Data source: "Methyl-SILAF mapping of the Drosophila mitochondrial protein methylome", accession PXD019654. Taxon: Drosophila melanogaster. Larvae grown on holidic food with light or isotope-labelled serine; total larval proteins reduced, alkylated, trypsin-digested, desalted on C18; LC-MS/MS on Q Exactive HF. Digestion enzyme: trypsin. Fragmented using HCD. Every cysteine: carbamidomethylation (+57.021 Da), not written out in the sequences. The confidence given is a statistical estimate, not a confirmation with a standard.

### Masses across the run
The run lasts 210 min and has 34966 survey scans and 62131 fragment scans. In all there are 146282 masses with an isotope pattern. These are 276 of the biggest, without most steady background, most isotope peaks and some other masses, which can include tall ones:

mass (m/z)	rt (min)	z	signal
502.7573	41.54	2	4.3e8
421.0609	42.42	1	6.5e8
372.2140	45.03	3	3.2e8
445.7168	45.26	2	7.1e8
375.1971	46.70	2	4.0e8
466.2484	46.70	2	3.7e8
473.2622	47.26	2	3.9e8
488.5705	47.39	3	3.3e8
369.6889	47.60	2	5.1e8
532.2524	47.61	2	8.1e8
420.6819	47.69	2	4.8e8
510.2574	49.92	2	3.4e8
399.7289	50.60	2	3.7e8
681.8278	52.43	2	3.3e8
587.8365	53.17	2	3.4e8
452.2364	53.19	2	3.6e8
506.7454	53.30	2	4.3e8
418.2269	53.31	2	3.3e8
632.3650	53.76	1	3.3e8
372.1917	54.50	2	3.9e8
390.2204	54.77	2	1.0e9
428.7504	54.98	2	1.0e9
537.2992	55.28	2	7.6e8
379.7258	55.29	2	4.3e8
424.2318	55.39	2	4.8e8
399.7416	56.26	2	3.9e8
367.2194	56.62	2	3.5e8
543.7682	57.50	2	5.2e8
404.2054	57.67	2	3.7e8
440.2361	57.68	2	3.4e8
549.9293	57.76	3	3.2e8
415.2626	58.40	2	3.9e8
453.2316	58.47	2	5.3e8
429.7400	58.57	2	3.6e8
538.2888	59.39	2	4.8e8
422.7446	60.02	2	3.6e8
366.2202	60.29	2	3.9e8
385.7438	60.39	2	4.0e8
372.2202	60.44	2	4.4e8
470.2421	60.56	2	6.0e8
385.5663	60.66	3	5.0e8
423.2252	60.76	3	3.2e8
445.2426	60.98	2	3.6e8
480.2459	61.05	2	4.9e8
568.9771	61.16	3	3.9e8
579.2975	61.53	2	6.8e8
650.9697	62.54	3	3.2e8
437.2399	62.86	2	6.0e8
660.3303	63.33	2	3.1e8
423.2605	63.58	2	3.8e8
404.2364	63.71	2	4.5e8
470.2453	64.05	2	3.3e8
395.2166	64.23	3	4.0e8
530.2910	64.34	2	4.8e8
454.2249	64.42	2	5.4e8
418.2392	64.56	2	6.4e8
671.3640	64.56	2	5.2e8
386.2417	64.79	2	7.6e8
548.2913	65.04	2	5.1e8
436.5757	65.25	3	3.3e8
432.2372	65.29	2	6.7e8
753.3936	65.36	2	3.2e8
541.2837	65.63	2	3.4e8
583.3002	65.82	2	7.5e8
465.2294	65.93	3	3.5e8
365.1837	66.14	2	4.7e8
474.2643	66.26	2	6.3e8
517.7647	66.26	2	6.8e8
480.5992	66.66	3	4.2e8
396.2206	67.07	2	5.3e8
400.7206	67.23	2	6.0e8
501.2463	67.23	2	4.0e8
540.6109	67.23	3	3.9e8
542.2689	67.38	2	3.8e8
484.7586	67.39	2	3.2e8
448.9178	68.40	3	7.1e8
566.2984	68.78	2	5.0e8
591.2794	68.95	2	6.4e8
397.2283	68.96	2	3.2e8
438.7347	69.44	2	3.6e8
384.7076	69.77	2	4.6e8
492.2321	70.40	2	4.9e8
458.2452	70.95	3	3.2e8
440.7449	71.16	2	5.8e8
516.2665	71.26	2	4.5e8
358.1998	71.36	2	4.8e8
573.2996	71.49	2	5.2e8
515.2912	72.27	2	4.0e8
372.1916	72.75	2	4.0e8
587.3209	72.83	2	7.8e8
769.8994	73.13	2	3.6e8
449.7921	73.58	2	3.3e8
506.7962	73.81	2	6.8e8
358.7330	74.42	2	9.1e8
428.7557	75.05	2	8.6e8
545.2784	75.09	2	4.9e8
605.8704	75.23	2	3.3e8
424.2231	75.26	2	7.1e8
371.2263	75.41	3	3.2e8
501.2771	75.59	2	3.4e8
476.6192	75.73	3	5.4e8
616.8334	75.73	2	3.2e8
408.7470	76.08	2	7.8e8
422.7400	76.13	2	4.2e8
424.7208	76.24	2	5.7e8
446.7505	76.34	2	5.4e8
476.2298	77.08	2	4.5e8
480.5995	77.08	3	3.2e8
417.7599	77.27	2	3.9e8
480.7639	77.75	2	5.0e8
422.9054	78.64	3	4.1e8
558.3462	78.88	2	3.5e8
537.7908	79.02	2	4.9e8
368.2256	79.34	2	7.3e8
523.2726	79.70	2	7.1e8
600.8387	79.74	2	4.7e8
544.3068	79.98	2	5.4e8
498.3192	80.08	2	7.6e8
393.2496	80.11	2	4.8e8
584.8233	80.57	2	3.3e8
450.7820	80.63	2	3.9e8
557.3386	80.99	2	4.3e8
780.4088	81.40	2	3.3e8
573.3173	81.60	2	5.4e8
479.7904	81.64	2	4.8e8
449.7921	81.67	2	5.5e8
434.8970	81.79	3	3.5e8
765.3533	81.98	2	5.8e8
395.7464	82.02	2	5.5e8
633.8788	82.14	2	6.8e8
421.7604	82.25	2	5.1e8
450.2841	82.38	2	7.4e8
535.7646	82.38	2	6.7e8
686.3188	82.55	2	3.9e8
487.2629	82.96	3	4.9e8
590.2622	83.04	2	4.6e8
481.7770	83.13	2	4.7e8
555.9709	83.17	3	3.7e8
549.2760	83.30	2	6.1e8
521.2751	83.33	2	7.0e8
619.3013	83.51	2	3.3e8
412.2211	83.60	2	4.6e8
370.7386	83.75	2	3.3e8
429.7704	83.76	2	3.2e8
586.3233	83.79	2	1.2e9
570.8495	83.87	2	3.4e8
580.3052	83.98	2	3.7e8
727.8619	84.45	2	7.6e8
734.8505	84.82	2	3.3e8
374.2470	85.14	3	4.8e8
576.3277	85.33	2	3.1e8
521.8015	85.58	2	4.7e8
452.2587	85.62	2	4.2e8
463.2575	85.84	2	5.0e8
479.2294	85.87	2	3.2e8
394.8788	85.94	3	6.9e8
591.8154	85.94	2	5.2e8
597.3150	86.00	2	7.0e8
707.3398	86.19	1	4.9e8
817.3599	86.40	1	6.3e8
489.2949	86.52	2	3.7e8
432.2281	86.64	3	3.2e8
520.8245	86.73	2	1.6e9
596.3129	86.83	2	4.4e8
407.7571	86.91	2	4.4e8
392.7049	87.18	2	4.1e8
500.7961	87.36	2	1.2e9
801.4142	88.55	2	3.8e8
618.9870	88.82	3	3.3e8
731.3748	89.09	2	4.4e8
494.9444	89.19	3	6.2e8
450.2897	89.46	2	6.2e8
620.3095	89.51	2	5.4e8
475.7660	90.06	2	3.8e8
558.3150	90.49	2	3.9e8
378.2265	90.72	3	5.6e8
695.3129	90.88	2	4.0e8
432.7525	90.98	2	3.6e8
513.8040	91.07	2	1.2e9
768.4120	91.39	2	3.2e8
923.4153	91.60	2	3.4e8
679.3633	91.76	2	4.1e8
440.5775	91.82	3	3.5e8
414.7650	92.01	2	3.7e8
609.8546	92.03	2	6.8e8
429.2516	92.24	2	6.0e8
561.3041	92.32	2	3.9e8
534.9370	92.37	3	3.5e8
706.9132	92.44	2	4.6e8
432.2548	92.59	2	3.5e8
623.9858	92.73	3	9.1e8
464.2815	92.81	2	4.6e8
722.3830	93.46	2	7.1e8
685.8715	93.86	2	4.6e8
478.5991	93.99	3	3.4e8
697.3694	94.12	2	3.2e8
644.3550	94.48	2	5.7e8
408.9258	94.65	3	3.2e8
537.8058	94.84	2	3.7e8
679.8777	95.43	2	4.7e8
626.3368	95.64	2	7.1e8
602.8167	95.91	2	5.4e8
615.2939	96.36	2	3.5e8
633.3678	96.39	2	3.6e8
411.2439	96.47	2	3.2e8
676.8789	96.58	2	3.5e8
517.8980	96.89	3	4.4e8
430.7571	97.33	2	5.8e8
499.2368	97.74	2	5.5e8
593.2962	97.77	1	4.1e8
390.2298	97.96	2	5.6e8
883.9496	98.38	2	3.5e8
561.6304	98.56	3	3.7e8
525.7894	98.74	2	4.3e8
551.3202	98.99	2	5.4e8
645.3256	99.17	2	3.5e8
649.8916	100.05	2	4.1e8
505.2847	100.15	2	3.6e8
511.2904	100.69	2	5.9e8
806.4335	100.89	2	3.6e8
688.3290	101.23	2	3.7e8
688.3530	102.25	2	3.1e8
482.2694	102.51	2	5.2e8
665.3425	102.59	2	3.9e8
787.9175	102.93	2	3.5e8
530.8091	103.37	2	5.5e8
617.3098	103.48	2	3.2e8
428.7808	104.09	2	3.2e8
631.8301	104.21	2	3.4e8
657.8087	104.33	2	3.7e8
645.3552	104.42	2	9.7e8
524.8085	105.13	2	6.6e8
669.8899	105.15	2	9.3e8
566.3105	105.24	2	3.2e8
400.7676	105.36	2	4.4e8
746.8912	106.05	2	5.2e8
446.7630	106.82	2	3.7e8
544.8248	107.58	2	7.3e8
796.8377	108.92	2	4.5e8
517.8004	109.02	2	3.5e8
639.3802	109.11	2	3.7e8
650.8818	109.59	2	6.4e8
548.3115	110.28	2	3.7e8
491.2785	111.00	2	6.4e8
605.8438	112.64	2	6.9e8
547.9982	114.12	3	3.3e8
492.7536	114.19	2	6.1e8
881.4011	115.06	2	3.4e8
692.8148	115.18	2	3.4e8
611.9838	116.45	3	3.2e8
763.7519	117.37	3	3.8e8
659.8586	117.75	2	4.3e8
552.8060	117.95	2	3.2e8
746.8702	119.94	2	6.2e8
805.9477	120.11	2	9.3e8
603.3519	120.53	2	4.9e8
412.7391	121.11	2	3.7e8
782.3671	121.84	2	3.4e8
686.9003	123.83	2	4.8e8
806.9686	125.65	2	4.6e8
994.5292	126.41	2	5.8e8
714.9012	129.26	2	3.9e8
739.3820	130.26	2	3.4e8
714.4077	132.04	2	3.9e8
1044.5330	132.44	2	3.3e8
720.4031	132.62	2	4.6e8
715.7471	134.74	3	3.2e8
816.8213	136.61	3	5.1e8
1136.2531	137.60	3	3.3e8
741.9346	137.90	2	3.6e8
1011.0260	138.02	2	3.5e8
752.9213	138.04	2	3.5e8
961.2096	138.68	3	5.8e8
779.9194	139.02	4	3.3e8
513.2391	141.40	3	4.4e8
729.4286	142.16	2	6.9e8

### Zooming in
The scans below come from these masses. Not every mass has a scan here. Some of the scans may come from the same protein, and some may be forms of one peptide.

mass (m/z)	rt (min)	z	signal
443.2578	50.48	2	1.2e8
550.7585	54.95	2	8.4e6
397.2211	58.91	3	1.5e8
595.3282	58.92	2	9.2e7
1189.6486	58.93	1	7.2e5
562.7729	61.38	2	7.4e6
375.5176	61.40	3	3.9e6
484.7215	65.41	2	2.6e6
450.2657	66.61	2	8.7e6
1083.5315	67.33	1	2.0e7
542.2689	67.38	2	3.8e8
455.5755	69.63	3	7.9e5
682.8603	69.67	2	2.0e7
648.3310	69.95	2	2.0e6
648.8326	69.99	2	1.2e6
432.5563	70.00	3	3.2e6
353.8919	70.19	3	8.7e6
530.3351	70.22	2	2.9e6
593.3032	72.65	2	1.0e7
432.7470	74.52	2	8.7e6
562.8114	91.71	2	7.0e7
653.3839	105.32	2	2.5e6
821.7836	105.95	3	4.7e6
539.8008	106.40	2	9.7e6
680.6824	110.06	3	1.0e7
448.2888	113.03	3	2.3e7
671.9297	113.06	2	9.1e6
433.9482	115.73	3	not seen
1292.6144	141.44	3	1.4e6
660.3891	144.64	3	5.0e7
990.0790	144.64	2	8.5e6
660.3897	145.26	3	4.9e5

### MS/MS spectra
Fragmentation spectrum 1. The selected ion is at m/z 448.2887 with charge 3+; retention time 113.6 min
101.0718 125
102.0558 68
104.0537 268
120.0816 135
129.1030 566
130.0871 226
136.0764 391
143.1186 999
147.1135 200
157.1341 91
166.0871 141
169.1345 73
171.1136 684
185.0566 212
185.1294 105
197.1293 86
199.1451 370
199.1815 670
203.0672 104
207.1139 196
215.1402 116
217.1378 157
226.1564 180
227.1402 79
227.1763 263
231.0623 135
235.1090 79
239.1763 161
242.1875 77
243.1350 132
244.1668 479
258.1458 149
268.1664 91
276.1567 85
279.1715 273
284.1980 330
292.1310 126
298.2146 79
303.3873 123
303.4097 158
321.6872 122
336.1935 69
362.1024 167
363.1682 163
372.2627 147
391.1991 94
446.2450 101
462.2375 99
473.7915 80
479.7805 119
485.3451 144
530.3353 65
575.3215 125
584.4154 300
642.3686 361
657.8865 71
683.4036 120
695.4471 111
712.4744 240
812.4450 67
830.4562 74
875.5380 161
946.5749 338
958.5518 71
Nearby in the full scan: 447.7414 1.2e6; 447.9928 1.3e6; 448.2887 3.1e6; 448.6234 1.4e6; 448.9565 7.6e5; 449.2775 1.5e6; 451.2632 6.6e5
Call: GLLIAYQVLKPK
Conf.: high
Source protein: Neb-cGP, isoform A (Neb-cGP, Q9W2U8)
Assignments: {"143.1186": "a2", "171.1136": "b2", "199.1815": "internal LL-28", "129.1030": "y1-18", "244.1668": "y2", "136.0764": "imm(Y)", "946.5749": "y8", "284.1980": "b3", "584.4154": "y5", "227.1763": "internal LL", "712.4744": "y6", "130.0871": "y1-17", "147.1135": "y1", "207.1139": "internal AY-28", "226.1564": "y2-18", "363.1682": "internal AYQ", "875.5380": "y7", "372.2627": "y3", "485.3451": "y4", "292.1310": "internal YQ", "101.0718": "imm(Q)", "695.4471": "y6-17", "185.1294": "internal IA", "462.2375": "internal AYQV", "391.1991": "internal YQV", "157.1341": "internal IA-28", "473.7915": "y8^2", "235.1090": "internal AY", "227.1402": "y2-17", "298.2146": "internal LIA", "242.1875": "internal LK", "530.3353": "y9^2"}

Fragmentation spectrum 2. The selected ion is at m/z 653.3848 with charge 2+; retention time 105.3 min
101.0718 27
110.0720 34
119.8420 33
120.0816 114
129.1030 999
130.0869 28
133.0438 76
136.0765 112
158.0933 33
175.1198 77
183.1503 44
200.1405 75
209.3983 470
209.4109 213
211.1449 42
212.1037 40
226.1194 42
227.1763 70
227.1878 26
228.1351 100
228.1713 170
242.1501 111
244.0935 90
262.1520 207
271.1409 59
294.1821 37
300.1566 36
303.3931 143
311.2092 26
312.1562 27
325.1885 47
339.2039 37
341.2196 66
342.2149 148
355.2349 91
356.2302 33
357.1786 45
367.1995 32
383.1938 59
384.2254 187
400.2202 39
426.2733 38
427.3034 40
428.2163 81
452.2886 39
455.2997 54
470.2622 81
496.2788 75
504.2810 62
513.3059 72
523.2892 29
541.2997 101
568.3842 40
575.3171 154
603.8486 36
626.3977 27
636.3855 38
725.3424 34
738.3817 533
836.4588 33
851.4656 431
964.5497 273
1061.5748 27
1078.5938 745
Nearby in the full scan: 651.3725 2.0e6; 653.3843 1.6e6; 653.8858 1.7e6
Call: VKNLIYALESR
Conf.: high
Source protein: Dipeptidyl peptidase 3 (DppIII, Q9VHR8)
Assignments: {"1078.5938": "y9", "738.3817": "y6", "851.4656": "y7", "964.5497": "y8", "262.1520": "y2", "228.1713": "b2", "575.3171": "y5", "342.2149": "b3", "136.0765": "imm(Y)", "228.1351": "internal NL", "175.1198": "y1", "200.1405": "internal NL-28", "227.1763": "internal LI", "341.2196": "internal NLI", "504.2810": "y4", "455.2997": "b4", "325.1885": "b3-17", "211.1449": "b2-17", "568.3842": "b5", "427.3034": "a4", "603.8486": "y10^2", "158.0933": "y1-17", "356.2302": "internal KNL", "1061.5748": "y9-17"}

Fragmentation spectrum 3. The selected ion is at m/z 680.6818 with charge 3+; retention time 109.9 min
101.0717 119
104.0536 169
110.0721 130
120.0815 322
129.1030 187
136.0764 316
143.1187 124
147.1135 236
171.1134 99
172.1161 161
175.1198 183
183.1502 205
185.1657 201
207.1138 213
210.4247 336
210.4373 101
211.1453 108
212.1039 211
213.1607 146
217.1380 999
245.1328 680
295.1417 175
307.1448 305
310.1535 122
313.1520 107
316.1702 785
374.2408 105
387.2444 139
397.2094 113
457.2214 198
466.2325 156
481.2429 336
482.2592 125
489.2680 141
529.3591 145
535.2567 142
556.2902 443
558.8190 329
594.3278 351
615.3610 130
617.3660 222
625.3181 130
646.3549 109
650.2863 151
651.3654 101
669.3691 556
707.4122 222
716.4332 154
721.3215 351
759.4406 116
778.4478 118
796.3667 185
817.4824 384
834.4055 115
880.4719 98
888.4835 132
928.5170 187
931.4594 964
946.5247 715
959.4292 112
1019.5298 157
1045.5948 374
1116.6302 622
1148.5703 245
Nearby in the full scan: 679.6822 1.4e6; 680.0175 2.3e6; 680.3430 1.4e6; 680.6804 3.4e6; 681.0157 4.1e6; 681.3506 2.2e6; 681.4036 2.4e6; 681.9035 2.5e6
Call: TAHFVLPNTQPIADLDCK
Conf.: high
Source protein: Dipeptidyl peptidase 3 (DppIII, Q9VHR8)
Assignments: {"931.4594": "y8", "669.3691": "b6", "556.2902": "b5", "721.3215": "y6", "120.0815": "imm(F)", "307.1448": "y2", "147.1135": "y1", "457.2214": "b4", "129.1030": "y1-18", "295.1417": "internal PNT-18", "466.2325": "y8^2", "650.2863": "y5", "535.2567": "y4", "625.3181": "internal PIADLD", "110.0721": "imm(H)", "482.2592": "b9-18^2", "310.1535": "b3", "101.0717": "imm(Q)", "834.4055": "y7", "397.2094": "internal PIAD", "313.1520": "internal PNT", "651.3654": "b6-18", "880.4719": "b8"}

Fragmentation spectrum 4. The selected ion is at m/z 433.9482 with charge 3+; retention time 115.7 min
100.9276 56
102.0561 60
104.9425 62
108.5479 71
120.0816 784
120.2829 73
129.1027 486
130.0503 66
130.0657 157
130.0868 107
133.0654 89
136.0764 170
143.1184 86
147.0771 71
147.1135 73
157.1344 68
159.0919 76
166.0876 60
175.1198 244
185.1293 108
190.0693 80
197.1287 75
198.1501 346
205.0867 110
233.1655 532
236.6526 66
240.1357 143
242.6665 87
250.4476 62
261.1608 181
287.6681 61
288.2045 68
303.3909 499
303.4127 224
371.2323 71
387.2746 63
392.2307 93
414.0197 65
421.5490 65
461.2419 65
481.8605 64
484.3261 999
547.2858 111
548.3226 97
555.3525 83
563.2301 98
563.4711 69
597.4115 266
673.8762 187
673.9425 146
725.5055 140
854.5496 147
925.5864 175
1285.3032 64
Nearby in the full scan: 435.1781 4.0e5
Call: IFLAEKIPVLR as its M+1 isotope
Conf.: high
Source protein: Dipeptidyl peptidase 3 (DppIII, Q9VHR8)
Assignments: {"484.3261": "y4", "120.0816": "imm(F)", "233.1655": "a2", "597.4115": "y5", "175.1198": "y1", "261.1608": "b2", "925.5864": "y8", "854.5496": "y7", "725.5055": "y6", "185.1293": "internal LA", "242.6665": "y4^2", "197.1287": "internal PV", "371.2323": "internal EKI", "157.1344": "internal LA-28", "288.2045": "y2", "461.2419": "internal FLAE", "387.2746": "y3", "102.0561": "imm(E)"}

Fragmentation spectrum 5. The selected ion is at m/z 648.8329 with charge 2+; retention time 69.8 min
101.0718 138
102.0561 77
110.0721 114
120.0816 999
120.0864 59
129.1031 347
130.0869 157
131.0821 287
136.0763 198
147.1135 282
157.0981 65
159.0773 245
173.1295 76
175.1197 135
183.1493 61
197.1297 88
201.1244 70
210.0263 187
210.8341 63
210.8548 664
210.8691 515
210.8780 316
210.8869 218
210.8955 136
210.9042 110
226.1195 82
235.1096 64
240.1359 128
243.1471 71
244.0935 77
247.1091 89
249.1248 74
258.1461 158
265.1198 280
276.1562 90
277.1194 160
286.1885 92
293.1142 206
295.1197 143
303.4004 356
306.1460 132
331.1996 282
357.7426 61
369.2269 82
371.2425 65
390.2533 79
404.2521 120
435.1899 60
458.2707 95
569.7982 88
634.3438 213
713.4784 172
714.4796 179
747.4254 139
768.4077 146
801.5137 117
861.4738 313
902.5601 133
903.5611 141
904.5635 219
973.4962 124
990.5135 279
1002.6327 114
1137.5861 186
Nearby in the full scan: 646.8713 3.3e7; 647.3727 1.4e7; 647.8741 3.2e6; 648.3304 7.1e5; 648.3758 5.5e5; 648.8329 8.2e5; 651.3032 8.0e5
Call: SAFENLTEKEK as its M+1 isotope
Conf.: high
Source protein: Dipeptidyl peptidase 3 (DppIII, Q9VHR8)
Assignments: {"120.0816": "imm(F)", "129.1031": "y1-18", "861.4738": "y7", "131.0821": "a2", "147.1135": "y1", "990.5135": "y8", "159.0773": "b2", "634.3438": "y5", "1137.5861": "y9", "258.1461": "y2-18", "130.0869": "y1-17", "747.4254": "y6", "306.1460": "b3", "973.4962": "y8-17", "404.2521": "y3", "276.1562": "y2", "102.0561": "imm(E)", "435.1899": "b4"}

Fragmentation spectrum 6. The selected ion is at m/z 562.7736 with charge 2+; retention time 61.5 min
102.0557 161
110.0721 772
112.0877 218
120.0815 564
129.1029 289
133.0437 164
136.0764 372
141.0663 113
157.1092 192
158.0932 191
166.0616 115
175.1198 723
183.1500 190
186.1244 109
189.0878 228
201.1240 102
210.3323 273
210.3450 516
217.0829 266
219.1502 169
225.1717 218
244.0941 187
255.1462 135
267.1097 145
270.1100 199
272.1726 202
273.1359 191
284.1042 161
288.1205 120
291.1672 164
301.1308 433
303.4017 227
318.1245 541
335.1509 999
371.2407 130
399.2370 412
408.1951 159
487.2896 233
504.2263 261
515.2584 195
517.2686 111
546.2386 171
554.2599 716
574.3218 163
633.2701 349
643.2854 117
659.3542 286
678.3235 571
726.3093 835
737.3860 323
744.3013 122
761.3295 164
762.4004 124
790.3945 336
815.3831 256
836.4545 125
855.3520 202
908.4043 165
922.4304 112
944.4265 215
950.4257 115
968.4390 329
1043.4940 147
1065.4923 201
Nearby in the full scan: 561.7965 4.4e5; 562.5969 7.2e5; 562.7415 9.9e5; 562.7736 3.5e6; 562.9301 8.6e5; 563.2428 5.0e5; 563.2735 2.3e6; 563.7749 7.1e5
Call: RIEPYMCR
Conf.: high
Source protein: Dipeptidyl peptidase 3 (DppIII, Q9VHR8)
Assignments: {"335.1509": "y2", "726.3093": "y5", "175.1198": "y1", "554.2599": "precursor-17^2", "318.1245": "y2-17", "399.2370": "b3", "136.0764": "imm(Y)", "790.3945": "b6", "968.4390": "y7", "659.3542": "b5", "112.0877": "imm(R-17)", "855.3520": "y6", "157.1092": "y1-18", "158.0932": "y1-17", "133.0437": "imm(C(cam))", "102.0557": "imm(E)", "371.2407": "a3", "762.4004": "a6", "950.4257": "b7", "922.4304": "a7"}

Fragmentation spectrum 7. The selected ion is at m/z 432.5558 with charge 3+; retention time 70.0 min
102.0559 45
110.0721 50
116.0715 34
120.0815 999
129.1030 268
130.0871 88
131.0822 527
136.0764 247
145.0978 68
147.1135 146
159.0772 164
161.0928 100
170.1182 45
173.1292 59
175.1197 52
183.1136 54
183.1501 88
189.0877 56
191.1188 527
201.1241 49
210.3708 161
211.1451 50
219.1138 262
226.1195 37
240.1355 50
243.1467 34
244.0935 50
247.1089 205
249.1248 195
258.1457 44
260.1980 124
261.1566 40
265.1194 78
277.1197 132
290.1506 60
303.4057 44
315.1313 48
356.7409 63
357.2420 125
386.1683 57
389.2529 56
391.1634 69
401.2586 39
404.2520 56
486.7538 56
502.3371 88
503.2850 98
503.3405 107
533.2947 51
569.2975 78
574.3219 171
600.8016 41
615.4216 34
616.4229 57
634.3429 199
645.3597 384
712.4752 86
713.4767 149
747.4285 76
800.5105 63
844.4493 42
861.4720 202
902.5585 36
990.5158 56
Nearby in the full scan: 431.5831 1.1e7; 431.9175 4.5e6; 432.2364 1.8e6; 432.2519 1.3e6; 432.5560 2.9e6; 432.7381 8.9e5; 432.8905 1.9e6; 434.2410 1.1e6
Call: SAFENLTEKEK
Conf.: high
Source protein: Dipeptidyl peptidase 3 (DppIII, Q9VHR8)
Assignments: {"120.0815": "imm(F)", "131.0822": "a2", "129.1030": "y1-18", "861.4720": "y7", "634.3429": "y5", "159.0772": "b2", "147.1135": "y1", "130.0871": "y1-17", "569.2975": "y9^2", "747.4285": "y6", "391.1634": "internal FEN", "486.7538": "y8-18^2", "990.5158": "y8", "404.2520": "y3", "533.2947": "y4", "102.0559": "imm(E)", "258.1457": "y2-18", "844.4493": "y7-17"}
Further peaks fit a co-eluting peptide: EYVTSPIINKK (3+, m/z 431.25): y3 389.2529, y4 502.3371, y5 615.4216, y6 712.4752

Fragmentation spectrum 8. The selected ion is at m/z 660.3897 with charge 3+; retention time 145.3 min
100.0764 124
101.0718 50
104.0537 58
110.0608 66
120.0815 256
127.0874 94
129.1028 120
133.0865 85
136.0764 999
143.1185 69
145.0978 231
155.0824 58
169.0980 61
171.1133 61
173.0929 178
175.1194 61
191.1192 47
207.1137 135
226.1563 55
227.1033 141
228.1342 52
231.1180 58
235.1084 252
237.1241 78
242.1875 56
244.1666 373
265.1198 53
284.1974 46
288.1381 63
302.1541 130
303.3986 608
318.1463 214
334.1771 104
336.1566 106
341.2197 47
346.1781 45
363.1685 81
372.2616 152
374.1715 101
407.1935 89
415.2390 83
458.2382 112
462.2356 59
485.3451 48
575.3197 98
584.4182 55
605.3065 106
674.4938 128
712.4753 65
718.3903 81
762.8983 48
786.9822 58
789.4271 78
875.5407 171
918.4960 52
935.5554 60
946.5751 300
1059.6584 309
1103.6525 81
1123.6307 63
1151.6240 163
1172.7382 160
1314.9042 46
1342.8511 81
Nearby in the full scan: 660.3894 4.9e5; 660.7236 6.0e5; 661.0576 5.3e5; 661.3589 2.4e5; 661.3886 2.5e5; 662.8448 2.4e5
Compared with scan 1, the neutral mass is about 636.30 Da heavier. Shared peaks include that scan's y2, y3, y4, y5, y6, y7 and y8.
Call: ATYAVMGLLIAYQVLKPK
Conf.: high
Source protein: Neb-cGP, isoform A (Neb-cGP, Q9W2U8)
Assignments: {"136.0764": "imm(Y)", "244.1666": "y2", "1059.6584": "y9", "946.5751": "y8", "235.1084": "internal YA", "145.0978": "a2", "318.1463": "b3-18", "173.0929": "b2", "875.5407": "y7", "1172.7382": "y10", "372.2616": "y3", "207.1137": "internal YA-28", "302.1541": "internal AVM", "129.1028": "y1-18", "336.1566": "b3", "334.1771": "internal YAV", "407.1935": "b4", "415.2390": "internal MGLL", "363.1685": "internal AYQ", "1342.8511": "y12", "237.1241": "internal TY-28", "143.1185": "internal AV-28", "712.4753": "y6", "288.1381": "internal VMG", "171.1133": "internal AV", "462.2356": "internal AYQV", "155.0824": "b2-18", "786.9822": "y14^2", "231.1180": "internal VM", "104.0537": "imm(M)", "242.1875": "internal LK", "226.1563": "y2-18", "584.4182": "y5", "265.1198": "internal TY", "228.1342": "internal QV", "101.0718": "imm(Q)", "485.3451": "y4", "341.2197": "internal QVL", "284.1974": "y5-17^2"}

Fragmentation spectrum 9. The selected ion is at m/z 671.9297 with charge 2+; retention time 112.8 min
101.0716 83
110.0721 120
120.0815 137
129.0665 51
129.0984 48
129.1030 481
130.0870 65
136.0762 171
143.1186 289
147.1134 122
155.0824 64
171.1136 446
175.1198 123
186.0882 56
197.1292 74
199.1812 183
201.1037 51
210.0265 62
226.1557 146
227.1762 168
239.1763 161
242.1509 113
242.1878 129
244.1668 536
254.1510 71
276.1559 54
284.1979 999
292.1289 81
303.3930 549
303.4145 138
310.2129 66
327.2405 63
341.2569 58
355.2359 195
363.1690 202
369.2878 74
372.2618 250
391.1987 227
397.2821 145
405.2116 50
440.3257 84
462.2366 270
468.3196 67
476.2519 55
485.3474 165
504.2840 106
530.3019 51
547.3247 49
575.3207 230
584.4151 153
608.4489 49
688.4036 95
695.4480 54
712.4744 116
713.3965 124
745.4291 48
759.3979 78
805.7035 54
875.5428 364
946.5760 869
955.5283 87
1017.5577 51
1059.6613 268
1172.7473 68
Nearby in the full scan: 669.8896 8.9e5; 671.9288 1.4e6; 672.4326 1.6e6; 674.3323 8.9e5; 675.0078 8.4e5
The same neutral mass as scan 1, at another charge. Recurring here: that scan's y1, y2, y3, y4, y5, y6, y7 and y8.
Call: GLLIAYQVLKPK
Conf.: high
Source protein: Neb-cGP, isoform A (Neb-cGP, Q9W2U8)
Assignments: {"284.1979": "b3", "946.5760": "y8", "244.1668": "y2", "129.1030": "y1-18", "171.1136": "b2", "875.5428": "y7", "143.1186": "a2", "462.2366": "internal AYQV", "1059.6613": "y9", "372.2618": "y3", "391.1987": "internal YQV", "363.1690": "internal AYQ", "355.2359": "y3-17", "199.1812": "internal LL-28", "136.0762": "imm(Y)", "227.1762": "internal LL", "485.3474": "y4", "584.4151": "y5", "226.1557": "y2-18", "397.2821": "b4", "242.1878": "internal LK", "147.1134": "y1", "712.4744": "y6", "504.2840": "internal YQVL", "440.3257": "a5", "101.0716": "imm(Q)", "292.1289": "internal YQ", "369.2878": "a4", "1172.7473": "y10", "468.3196": "b5", "130.0870": "y1-17", "341.2569": "internal VLK", "476.2519": "internal IAYQ", "695.4480": "y6-17"}

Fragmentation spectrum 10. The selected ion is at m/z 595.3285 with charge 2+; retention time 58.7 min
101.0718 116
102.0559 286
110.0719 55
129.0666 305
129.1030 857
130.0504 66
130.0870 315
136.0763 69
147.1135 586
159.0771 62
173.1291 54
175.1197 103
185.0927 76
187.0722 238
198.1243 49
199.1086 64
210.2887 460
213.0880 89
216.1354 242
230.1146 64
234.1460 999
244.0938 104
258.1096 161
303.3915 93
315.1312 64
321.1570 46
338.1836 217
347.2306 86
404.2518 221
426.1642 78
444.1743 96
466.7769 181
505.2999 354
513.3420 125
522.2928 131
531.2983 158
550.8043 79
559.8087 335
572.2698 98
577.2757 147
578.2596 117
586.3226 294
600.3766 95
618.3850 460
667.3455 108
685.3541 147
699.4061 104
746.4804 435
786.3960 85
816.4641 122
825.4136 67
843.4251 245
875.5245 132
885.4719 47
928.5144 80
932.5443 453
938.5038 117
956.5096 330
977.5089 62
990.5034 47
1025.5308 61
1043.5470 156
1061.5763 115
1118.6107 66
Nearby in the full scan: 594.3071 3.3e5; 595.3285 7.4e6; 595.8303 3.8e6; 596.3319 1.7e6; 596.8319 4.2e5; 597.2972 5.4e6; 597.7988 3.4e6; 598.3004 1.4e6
Call: AGEGEKLTGLSK
Conf.: high
Source protein: Neb-cGP, isoform A (Neb-cGP, Q9W2U8)
Assignments: {"234.1460": "y2", "129.1030": "y1-18", "147.1135": "y1", "618.3850": "y6", "932.5443": "y9", "746.4804": "y7", "505.2999": "y5", "559.8087": "y11^2", "956.5096": "b10", "130.0870": "y1-17", "129.0666": "b2", "586.3226": "precursor-18^2", "102.0559": "imm(E)", "843.4251": "b9", "216.1354": "y2-18", "187.0722": "internal GE", "404.2518": "y4", "466.7769": "y9^2", "258.1096": "b3", "531.2983": "y10^2", "1043.5470": "b11", "685.3541": "b7", "875.5245": "y8", "522.2928": "y10-18^2", "938.5038": "b10-18", "101.0718": "a2", "667.3455": "b7-18", "244.0938": "internal GEG", "572.2698": "b6", "444.1743": "b5", "600.3766": "y6-18", "347.2306": "y3", "786.3960": "b8", "928.5144": "a10", "550.8043": "y11-18^2", "426.1642": "b5-18", "825.4136": "b9-18", "1118.6107": "y11", "315.1312": "b4", "230.1146": "a3", "159.0771": "internal TG", "1025.5308": "b11-18"}

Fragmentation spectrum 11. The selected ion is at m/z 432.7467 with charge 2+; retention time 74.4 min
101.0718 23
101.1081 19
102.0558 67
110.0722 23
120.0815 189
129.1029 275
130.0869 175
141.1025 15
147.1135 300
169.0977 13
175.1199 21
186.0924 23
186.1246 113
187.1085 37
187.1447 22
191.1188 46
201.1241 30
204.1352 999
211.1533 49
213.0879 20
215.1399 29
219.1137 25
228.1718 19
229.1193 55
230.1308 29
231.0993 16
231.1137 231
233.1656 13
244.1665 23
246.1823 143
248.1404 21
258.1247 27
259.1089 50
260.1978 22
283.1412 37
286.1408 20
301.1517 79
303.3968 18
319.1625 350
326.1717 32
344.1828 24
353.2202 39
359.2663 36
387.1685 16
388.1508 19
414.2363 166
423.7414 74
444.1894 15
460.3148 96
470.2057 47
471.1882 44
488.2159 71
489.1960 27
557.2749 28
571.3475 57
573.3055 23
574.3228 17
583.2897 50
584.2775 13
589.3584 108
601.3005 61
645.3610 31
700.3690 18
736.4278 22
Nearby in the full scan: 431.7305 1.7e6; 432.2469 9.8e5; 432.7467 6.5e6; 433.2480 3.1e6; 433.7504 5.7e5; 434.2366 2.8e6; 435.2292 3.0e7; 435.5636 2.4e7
Call: QFETIVK
Conf.: high
Source protein: Dipeptidyl peptidase 3 (DppIII, Q9VHR8)
Assignments: {"147.1135": "y1", "129.1029": "y1-18", "120.0815": "imm(F)", "130.0869": "y1-17", "246.1823": "y2", "589.3584": "y5", "460.3148": "y4", "423.7414": "precursor-18^2", "488.2159": "b4-18", "102.0558": "imm(E)", "601.3005": "b5-18", "571.3475": "y5-18", "259.1089": "b2-17", "359.2663": "y3", "326.1717": "internal ETI-18", "258.1247": "b2-18", "489.1960": "b4-17", "344.1828": "internal ETI", "101.0718": "a1", "736.4278": "y6", "248.1404": "a2", "388.1508": "b3-17", "228.1718": "y2-18", "101.1081": "imm(K)", "700.3690": "b6-18", "387.1685": "b3-18"}

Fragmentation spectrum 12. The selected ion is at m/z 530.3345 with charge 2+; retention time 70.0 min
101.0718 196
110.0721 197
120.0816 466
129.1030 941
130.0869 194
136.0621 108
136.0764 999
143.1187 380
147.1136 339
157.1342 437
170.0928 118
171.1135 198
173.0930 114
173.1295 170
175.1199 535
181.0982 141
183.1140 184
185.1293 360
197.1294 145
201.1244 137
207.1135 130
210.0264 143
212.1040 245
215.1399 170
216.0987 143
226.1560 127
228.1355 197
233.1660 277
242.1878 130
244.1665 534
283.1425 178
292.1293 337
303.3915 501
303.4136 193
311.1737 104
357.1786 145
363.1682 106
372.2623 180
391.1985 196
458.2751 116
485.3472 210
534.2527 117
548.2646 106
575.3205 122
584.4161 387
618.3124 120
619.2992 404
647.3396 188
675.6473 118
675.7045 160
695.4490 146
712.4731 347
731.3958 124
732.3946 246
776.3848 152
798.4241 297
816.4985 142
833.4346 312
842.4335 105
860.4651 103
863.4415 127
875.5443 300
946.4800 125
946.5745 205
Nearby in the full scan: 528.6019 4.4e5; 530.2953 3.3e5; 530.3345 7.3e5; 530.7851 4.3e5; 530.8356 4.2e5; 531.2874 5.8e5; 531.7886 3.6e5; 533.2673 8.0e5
Compared with scan 1, the neutral mass is about 283.19 Da lighter. Recurring here: scan 1's y1, y2, y3, y4, y5, y6, y7 and y8.
Call: IAYQVLKPK
Conf.: high
Source protein: Neb-cGP, isoform A (Neb-cGP, Q9W2U8)
Assignments: {"136.0764": "imm(Y)", "129.1030": "y1-18", "244.1665": "y2", "157.1342": "a2", "584.4161": "y5", "185.1293": "b2", "712.4731": "y6", "147.1136": "y1", "875.5443": "y7", "485.3472": "y4", "946.5745": "y8", "391.1985": "internal YQV", "101.0718": "imm(Q)", "130.0869": "y1-17", "372.2623": "y3", "695.4490": "y6-17", "816.4985": "b7", "226.1560": "y2-18", "575.3205": "b5", "363.1682": "internal AYQ"}

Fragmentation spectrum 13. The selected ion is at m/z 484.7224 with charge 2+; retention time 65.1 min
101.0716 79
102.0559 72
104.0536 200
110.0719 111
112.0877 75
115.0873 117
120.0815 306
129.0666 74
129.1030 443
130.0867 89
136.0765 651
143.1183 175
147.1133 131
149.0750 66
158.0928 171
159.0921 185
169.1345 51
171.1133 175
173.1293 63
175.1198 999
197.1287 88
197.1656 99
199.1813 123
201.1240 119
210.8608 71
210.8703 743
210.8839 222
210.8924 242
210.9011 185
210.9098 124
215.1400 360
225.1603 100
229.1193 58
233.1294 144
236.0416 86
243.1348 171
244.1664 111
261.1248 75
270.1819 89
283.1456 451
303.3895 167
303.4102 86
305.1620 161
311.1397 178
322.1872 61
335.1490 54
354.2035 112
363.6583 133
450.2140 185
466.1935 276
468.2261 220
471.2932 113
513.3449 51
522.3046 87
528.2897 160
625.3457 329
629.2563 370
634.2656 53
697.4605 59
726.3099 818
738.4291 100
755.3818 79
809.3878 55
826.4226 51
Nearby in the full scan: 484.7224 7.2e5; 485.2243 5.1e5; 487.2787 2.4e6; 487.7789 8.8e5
Against scan 6, the neutral mass is about 156.10 Da lighter. Shared peaks include that scan's y1, y2 and y5. Moved by the same mass: scan 6's b3 to 243.1348 (b2 here).
Call: IEPYMCR
Conf.: high
Source protein: Dipeptidyl peptidase 3 (DppIII, Q9VHR8)
Assignments: {"175.1198": "y1", "726.3099": "y5", "136.0765": "imm(Y)", "629.2563": "y4", "215.1400": "a2", "466.1935": "y3", "104.0536": "imm(M)", "243.1348": "b2", "158.0928": "y1-17", "363.6583": "y5^2", "112.0877": "imm(R-17)", "102.0559": "imm(E)", "335.1490": "y2"}

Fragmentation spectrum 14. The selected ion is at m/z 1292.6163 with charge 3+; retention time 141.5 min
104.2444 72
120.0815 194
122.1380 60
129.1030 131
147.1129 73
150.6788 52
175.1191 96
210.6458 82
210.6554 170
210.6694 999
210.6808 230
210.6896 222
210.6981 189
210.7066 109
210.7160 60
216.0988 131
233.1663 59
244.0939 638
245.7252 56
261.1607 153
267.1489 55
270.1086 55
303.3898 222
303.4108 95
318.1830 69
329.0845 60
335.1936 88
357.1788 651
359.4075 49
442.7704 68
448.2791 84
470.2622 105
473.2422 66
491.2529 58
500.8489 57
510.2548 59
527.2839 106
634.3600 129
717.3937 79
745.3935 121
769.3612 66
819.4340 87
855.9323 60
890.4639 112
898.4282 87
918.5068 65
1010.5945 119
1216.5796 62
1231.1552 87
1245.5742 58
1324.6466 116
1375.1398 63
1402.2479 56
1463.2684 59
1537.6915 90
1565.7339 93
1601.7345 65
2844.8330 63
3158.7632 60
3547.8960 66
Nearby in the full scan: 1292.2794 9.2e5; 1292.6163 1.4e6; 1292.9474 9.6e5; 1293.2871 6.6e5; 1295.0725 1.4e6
Call: NEILGFAPDGITTYWSDNCTKEDSEIVNAWLTSK as its M+1 isotope
Conf.: medium
Next best: NEILGFAPDGITTYWSDN(deam)CTKEDSEIVNAWLTSK (very low)
Either deamidation, or the instrument picked a heavier isotope.
Source protein: Dipeptidyl peptidase 3 (DppIII, Q9VHR8)
Assignments (best match): {"357.1788": "b3", "244.0939": "b2", "120.0815": "imm(F)", "129.1030": "y1-18", "216.0988": "a2", "634.3600": "y5", "745.3935": "b7", "527.2839": "b5", "470.2622": "b4", "1565.7339": "y27^2", "335.1936": "y3", "819.4340": "y7", "448.2791": "y4", "717.3937": "a7", "147.1129": "y1", "318.1830": "internal LGF", "918.5068": "y8", "510.2548": "b5-17", "270.1086": "internal PDG"}

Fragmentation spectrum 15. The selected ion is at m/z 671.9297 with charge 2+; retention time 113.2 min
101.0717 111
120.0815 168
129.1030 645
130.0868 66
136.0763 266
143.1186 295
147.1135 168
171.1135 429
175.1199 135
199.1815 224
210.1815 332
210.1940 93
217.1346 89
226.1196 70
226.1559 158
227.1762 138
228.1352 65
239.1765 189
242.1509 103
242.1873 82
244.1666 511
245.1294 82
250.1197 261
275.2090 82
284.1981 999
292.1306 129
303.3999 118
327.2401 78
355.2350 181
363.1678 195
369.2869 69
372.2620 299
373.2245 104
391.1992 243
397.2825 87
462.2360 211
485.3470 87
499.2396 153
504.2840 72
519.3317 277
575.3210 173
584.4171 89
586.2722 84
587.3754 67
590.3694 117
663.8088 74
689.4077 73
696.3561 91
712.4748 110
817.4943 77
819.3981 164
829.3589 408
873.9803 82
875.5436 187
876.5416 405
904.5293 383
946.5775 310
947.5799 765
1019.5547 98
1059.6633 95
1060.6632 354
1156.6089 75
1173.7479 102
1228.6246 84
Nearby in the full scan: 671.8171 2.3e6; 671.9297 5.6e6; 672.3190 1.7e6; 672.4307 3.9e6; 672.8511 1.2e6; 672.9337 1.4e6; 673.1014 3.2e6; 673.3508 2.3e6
Same precursor as scan 9 and at about the same time. Shared peaks include scan 9's y2, y3, y4, y5, y6, y7, y8 and y9.
Call: GLLIAYQVLKPK
Conf.: high
Source protein: Neb-cGP, isoform A (Neb-cGP, Q9W2U8)
Assignments: {"284.1981": "b3", "129.1030": "y1-18", "244.1666": "y2", "171.1135": "b2", "946.5775": "y8", "372.2620": "y3", "143.1186": "a2", "136.0763": "imm(Y)", "391.1992": "internal YQV", "462.2360": "internal AYQV", "363.1678": "internal AYQ", "875.5436": "y7", "355.2350": "y3-17", "147.1135": "y1", "226.1559": "y2-18", "101.0717": "imm(Q)", "712.4748": "y6", "1059.6633": "y9", "584.4171": "y5", "485.3470": "y4", "397.2825": "b4", "504.2840": "internal YQVL", "369.2869": "a4", "130.0868": "y1-17"}

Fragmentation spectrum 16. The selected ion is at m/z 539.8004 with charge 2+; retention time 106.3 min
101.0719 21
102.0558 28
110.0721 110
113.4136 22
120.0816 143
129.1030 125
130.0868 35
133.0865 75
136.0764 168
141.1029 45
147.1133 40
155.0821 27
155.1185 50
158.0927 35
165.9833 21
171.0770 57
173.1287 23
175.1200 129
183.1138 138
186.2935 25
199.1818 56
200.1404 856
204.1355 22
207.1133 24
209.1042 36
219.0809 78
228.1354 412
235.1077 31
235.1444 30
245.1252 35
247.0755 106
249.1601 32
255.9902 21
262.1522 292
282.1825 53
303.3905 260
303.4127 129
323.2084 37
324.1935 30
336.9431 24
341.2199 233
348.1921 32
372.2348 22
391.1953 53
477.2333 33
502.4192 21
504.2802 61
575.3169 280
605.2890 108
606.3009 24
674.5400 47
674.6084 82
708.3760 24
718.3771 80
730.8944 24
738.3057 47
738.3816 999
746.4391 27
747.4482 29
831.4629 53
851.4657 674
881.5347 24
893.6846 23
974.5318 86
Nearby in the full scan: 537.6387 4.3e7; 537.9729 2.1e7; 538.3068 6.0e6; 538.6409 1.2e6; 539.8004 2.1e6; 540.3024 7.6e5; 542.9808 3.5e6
Compared with scan 2, the neutral mass is about 227.17 Da lighter. The peaks in common include scan 2's y1, y2, y6 and y7. Moved by the same mass: scan 2's b4 to 228.1354 (b2 here), b5 to 341.2199 (b3 here).
Call: NLIYALESR
Conf.: high
Source protein: Dipeptidyl peptidase 3 (DppIII, Q9VHR8)
Assignments: {"738.3816": "y6", "200.1404": "a2", "851.4657": "y7", "228.1354": "b2", "262.1522": "y2", "575.3169": "b5", "341.2199": "b3", "136.0764": "imm(Y)", "175.1200": "y1", "504.2802": "b4", "391.1953": "y3", "323.2084": "b3-18", "245.1252": "y2-17", "158.0927": "y1-17", "477.2333": "internal YALE", "348.1921": "internal IYA", "235.1077": "internal YA", "324.1935": "b3-17", "102.0558": "imm(E)", "207.1133": "internal YA-28"}

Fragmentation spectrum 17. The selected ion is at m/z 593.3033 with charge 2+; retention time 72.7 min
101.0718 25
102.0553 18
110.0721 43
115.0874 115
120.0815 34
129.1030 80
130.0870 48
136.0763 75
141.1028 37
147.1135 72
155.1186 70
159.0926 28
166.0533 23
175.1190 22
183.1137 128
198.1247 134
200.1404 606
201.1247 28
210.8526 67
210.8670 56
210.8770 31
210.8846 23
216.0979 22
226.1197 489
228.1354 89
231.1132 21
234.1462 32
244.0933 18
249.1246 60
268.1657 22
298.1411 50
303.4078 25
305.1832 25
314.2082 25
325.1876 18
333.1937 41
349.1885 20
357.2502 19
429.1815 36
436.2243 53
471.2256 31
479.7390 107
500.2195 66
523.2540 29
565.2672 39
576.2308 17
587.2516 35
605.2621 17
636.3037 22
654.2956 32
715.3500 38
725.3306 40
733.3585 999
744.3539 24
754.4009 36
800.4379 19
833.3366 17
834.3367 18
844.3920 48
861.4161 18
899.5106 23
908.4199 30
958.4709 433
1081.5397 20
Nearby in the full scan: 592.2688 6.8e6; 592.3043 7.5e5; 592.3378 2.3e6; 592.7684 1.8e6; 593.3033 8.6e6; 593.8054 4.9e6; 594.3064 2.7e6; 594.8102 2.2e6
Call: NLPQPAEMASK
Conf.: high
Source protein: Dipeptidyl peptidase 3 (DppIII, Q9VHR8)
Assignments: {"733.3585": "y7", "200.1404": "a2", "226.1197": "internal PQ", "958.4709": "y9", "198.1247": "internal PQ-28", "479.7390": "y9^2", "228.1354": "b2", "129.1030": "y1-18", "147.1135": "y1", "500.2195": "internal PAEMA", "436.2243": "y4", "298.1411": "internal PAE", "130.0870": "y1-17", "844.3920": "y8-17", "565.2672": "y5", "715.3500": "y7-18", "429.1815": "internal PAEM", "587.2516": "internal PAEMAS", "654.2956": "internal PQPAEM", "234.1462": "y2", "471.2256": "y9-17^2", "523.2540": "internal PQPAE", "101.0718": "imm(Q)", "305.1832": "y3", "636.3037": "y6", "861.4161": "y8", "102.0553": "imm(E)", "325.1876": "b3"}

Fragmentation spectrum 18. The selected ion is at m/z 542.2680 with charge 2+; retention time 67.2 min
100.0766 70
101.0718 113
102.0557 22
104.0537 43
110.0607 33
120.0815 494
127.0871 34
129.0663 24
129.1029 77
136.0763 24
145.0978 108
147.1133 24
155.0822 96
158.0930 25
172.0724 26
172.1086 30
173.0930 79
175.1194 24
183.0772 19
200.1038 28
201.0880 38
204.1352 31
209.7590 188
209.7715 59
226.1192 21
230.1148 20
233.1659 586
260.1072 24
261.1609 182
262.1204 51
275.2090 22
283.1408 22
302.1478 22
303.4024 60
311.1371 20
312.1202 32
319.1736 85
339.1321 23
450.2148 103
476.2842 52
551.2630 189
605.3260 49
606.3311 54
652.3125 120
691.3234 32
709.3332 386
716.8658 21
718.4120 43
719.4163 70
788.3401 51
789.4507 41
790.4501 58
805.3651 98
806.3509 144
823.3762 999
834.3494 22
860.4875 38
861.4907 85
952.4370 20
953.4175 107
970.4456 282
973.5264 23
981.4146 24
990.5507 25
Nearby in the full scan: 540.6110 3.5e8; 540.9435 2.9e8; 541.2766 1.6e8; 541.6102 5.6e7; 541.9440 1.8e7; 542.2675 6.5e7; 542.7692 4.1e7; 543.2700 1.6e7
Call: IFNGTTMSGR
Conf.: high
Source protein: Neb-cGP, isoform A (Neb-cGP, Q9W2U8)
Assignments: {"823.3762": "y8", "233.1659": "a2", "120.0815": "imm(F)", "709.3332": "y7", "970.4456": "y9", "551.2630": "y5", "261.1609": "b2", "806.3509": "y8-17", "652.3125": "y6", "953.4175": "y9-17", "450.2148": "y4", "805.3651": "y8-18", "319.1736": "y3", "262.1204": "internal FN", "104.0537": "imm(M)", "691.3234": "y7-18", "172.0724": "internal NG", "158.0930": "y1-17", "175.1194": "y1", "302.1478": "y3-17", "952.4370": "y9-18"}

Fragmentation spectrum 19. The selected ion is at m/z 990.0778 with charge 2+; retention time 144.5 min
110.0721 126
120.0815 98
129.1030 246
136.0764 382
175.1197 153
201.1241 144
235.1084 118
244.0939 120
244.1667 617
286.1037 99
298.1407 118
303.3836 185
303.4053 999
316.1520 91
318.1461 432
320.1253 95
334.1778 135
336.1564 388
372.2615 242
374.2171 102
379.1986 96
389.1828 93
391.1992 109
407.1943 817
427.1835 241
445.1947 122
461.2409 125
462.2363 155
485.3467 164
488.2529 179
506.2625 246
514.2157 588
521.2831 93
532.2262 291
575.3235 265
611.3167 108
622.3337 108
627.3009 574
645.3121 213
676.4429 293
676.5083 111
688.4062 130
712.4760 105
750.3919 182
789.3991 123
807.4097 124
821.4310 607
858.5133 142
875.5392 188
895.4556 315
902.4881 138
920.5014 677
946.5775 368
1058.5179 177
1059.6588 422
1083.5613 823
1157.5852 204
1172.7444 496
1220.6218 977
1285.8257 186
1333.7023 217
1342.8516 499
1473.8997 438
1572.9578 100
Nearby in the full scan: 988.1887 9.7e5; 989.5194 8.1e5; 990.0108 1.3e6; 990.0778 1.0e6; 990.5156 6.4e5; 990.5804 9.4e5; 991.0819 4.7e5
The same neutral mass as scan 8, in a different charge state. Shared peaks include that scan's y3, y4, y6, y7, y8, y9, y10 and y12.
Call: ATYAVMGLLIAYQVLKPK
Conf.: high
Source protein: Neb-cGP, isoform A (Neb-cGP, Q9W2U8)
Assignments: {"407.1943": "b4", "920.5014": "b9", "244.1667": "y2", "1342.8516": "y12", "1172.7444": "y10", "1473.8997": "y13", "318.1461": "b3-18", "1059.6588": "y9", "336.1564": "b3", "136.0764": "imm(Y)", "946.5775": "y8", "506.2625": "b5", "129.1030": "y1-18", "372.2615": "y3", "875.5392": "y7", "1285.8257": "y11", "488.2529": "b5-18", "485.3467": "y4", "462.2363": "internal AYQV", "858.5133": "y7-17", "902.4881": "b9-18", "334.1778": "internal YAV", "807.4097": "b8", "789.3991": "b8-18", "235.1084": "internal YA", "391.1992": "internal YQV", "712.4760": "y6", "1572.9578": "y14", "379.1986": "a4", "389.1828": "b4-18"}

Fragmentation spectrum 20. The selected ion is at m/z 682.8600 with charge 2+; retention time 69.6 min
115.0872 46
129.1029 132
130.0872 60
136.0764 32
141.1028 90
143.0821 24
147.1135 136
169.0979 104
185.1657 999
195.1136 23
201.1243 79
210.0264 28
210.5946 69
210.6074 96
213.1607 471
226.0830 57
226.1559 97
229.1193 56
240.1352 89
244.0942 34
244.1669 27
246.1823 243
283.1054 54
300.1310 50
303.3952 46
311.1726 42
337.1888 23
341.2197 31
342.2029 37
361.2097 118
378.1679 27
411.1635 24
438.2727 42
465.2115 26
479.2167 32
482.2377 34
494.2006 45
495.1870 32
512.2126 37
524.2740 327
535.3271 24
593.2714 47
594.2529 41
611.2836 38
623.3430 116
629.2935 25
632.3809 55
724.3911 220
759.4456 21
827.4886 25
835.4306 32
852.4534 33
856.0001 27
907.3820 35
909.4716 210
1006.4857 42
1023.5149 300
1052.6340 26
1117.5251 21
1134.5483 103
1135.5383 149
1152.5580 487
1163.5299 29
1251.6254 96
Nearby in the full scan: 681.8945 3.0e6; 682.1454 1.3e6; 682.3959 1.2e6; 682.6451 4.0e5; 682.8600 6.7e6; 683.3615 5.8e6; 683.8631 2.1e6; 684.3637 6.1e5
Call: IVENGQTVYDVK
Conf.: high
Source protein: Dipeptidyl peptidase 3 (DppIII, Q9VHR8)
Assignments: {"185.1657": "a2", "1152.5580": "y10", "213.1607": "b2", "524.2740": "y4", "1023.5149": "y9", "246.1823": "y2", "724.3911": "y6", "909.4716": "y8", "1135.5383": "y10-17", "147.1135": "y1", "129.1029": "y1-18", "361.2097": "y3", "623.3430": "y5", "1134.5483": "y10-18", "1251.6254": "y11", "201.1243": "internal TV", "130.0872": "y1-17", "226.0830": "internal EN-18", "229.1193": "internal VE", "300.1310": "internal NGQ", "1006.4857": "y9-17", "342.2029": "b3", "244.0942": "internal EN", "852.4534": "y7", "479.2167": "internal TVYD", "835.4306": "y7-17", "136.0764": "imm(Y)", "378.1679": "internal VYD"}
Further peaks fit a co-eluting peptide: AAPAPAAAPKPAPPPPAAGAPKPPPPPPPK (4+, m/z 681.64): b2 143.0821, b3 240.1352, y2 244.1669, b4 311.1726, y3 341.2197, y4 438.2727, y5 535.3271, y6 632.3809

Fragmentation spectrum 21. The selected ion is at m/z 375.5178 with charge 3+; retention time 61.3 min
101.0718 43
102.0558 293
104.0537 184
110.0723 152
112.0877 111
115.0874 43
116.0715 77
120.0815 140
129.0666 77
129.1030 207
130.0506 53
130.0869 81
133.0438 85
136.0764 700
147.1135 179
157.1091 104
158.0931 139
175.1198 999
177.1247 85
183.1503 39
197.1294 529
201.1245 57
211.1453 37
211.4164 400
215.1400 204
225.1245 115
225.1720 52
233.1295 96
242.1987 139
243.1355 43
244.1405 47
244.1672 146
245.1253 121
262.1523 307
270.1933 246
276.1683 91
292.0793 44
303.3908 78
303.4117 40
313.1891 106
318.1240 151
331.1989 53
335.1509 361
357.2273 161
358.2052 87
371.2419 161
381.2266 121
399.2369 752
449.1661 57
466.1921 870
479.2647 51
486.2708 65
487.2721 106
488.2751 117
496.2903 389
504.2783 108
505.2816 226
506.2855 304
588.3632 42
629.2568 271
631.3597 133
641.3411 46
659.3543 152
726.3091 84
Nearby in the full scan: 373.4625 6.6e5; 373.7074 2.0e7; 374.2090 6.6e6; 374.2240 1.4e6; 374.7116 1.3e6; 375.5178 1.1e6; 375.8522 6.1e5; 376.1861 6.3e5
The same neutral mass as scan 6, at another charge and at about the same time. The peaks in common include that scan's b3, b5, y1, y2 and y5.
Call: RIEPYMCR
Conf.: high
Source protein: Dipeptidyl peptidase 3 (DppIII, Q9VHR8)
Assignments: {"175.1198": "y1", "466.1921": "y3", "399.2369": "b3", "136.0764": "imm(Y)", "496.2903": "b4", "335.1509": "y2", "102.0558": "imm(E)", "629.2568": "y4", "270.1933": "b2", "215.1400": "internal IE-28", "104.0537": "imm(M)", "371.2419": "a3", "659.3543": "b5", "318.1240": "y2-17", "158.0931": "y1-17", "242.1987": "a2", "631.3597": "a5", "381.2266": "b3-18", "225.1245": "internal IE-18", "112.0877": "imm(R-17)", "157.1091": "y1-18", "133.0438": "imm(C(cam))", "726.3091": "y5", "449.1661": "y3-17", "479.2647": "b4-17", "641.3411": "b5-18", "292.0793": "internal MC", "243.1355": "internal IE"}

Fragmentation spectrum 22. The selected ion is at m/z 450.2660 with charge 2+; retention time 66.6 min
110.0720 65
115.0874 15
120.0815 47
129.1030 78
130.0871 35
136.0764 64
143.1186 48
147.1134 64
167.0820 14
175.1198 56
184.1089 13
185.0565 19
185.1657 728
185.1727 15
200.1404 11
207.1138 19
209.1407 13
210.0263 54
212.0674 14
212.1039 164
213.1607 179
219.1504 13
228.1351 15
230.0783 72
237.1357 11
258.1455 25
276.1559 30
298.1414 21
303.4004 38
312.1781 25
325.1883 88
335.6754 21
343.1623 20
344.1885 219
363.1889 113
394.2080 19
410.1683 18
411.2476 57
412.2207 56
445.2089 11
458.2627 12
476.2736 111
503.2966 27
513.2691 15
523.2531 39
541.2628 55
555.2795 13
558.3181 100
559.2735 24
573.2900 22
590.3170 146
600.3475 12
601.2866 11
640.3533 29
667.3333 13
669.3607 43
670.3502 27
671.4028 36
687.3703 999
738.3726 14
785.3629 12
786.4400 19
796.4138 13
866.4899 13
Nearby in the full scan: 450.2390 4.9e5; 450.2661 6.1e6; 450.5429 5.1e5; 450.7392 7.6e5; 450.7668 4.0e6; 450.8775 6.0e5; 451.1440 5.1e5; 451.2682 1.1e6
Call: IVPNLSEK
Conf.: high
Source protein: Dipeptidyl peptidase 3 (DppIII, Q9VHR8)
Assignments: {"687.3703": "y6", "185.1657": "a2", "344.1885": "y6^2", "213.1607": "b2", "212.1039": "internal PN", "590.3170": "y5", "363.1889": "y3", "476.2736": "y4", "325.1883": "internal PNL", "129.1030": "y1-18", "147.1134": "y1", "412.2207": "internal PNLS", "541.2628": "internal PNLSE", "669.3607": "y6-18", "130.0871": "y1-17", "276.1559": "y2", "670.3502": "y6-17", "258.1455": "y2-18", "573.2900": "y5-17", "335.6754": "y6-17^2", "786.4400": "y7", "228.1351": "internal NL", "184.1089": "internal PN-28", "458.2627": "y4-18", "200.1404": "internal NL-28"}

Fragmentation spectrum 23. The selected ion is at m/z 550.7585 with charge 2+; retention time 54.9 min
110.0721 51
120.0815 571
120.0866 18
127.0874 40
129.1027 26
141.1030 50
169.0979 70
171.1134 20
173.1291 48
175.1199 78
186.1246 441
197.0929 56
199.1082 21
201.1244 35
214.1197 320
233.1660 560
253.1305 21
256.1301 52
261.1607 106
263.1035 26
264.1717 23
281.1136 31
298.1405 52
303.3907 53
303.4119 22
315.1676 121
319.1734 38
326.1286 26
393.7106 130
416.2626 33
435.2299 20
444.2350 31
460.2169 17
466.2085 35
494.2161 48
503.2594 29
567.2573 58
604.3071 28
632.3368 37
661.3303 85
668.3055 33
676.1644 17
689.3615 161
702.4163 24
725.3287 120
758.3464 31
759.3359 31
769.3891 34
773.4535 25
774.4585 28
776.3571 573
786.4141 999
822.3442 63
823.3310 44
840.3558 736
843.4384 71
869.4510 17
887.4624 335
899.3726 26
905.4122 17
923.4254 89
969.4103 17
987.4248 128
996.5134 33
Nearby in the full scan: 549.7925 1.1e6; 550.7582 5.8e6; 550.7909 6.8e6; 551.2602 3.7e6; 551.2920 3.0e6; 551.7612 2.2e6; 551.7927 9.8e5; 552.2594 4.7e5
Compared with scan 18, the neutral mass is about 16.98 Da heavier. Recurring here: scan 18's b2, y1 and y3. Shifted by that mass: that scan's y8 to 840.3558, y9 to 987.4248.
Call: IFN(deam)GTTM(ox)SGR
Conf.: high
Source protein: Neb-cGP, isoform A (Neb-cGP, Q9W2U8)
Assignments: {"840.3558": "y8", "776.3571": "y8-64", "120.0815": "imm(F)", "233.1660": "a2", "987.4248": "y9", "725.3287": "y7", "261.1607": "b2", "923.4254": "y9-64", "661.3303": "y7-64", "175.1199": "y1", "822.3442": "y8-18", "567.2573": "y5", "494.2161": "y9^2", "823.3310": "y8-17", "319.1734": "y3", "466.2085": "y4", "668.3055": "y6", "503.2594": "y5-64", "604.3071": "y6-64", "969.4103": "y9-18"}

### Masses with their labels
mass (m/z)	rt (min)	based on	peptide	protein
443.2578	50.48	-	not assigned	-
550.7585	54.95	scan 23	IFN(deam)GTTM(ox)SGR	Neb-cGP
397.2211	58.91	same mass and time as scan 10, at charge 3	AGEGEKLTGLSK	Neb-cGP
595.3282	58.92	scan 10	AGEGEKLTGLSK	Neb-cGP
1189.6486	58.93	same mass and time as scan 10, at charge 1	AGEGEKLTGLSK	Neb-cGP
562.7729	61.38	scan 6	RIEPYMCR	DppIII
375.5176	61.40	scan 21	RIEPYMCR	DppIII
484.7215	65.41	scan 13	IEPYMCR	DppIII
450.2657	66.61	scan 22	IVPNLSEK	DppIII
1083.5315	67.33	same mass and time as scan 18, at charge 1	IFNGTTMSGR	Neb-cGP
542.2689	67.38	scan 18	IFNGTTMSGR	Neb-cGP
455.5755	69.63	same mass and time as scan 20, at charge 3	IVENGQTVYDVK	DppIII
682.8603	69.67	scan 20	IVENGQTVYDVK	DppIII
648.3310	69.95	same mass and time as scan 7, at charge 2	SAFENLTEKEK	DppIII
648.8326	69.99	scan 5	SAFENLTEKEK as its M+1 isotope	DppIII
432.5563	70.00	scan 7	SAFENLTEKEK	DppIII
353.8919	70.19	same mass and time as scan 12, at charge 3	IAYQVLKPK	Neb-cGP
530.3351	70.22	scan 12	IAYQVLKPK	Neb-cGP
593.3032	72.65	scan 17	NLPQPAEMASK	DppIII
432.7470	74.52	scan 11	QFETIVK	DppIII
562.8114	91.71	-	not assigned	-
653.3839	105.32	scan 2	VKNLIYALESR	DppIII
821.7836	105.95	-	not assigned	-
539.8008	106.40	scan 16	NLIYALESR	DppIII
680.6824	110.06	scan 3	TAHFVLPNTQPIADLDCK	DppIII
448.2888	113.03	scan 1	GLLIAYQVLKPK	Neb-cGP
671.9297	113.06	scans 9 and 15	GLLIAYQVLKPK	Neb-cGP
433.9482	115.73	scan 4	IFLAEKIPVLR as its M+1 isotope	DppIII
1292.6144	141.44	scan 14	NEILGFAPDGITTYWSDNCTKEDSEIVNAWLTSK as its M+1 isotope (uncertain)	DppIII
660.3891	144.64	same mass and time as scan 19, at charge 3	ATYAVMGLLIAYQVLKPK	Neb-cGP
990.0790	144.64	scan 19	ATYAVMGLLIAYQVLKPK	Neb-cGP
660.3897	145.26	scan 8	ATYAVMGLLIAYQVLKPK	Neb-cGP

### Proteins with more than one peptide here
- Scans 1, 8, 9, 10, 12, 15, 18, 19 and 23: 5 peptides of Neb-cGP, isoform A (Neb-cGP, Q9W2U8). These scans cover residues 2-23 and 29-46 of its 48 residues.
- Scans 2, 3, 4, 5, 6, 7, 11, 13, 14, 16, 17, 20, 21 and 22: 12 peptides of Dipeptidyl peptidase 3 (DppIII, Q9VHR8). These scans cover residues 57-96, 131-141, 179-193, 211-263 and 267-278 of its 786 residues.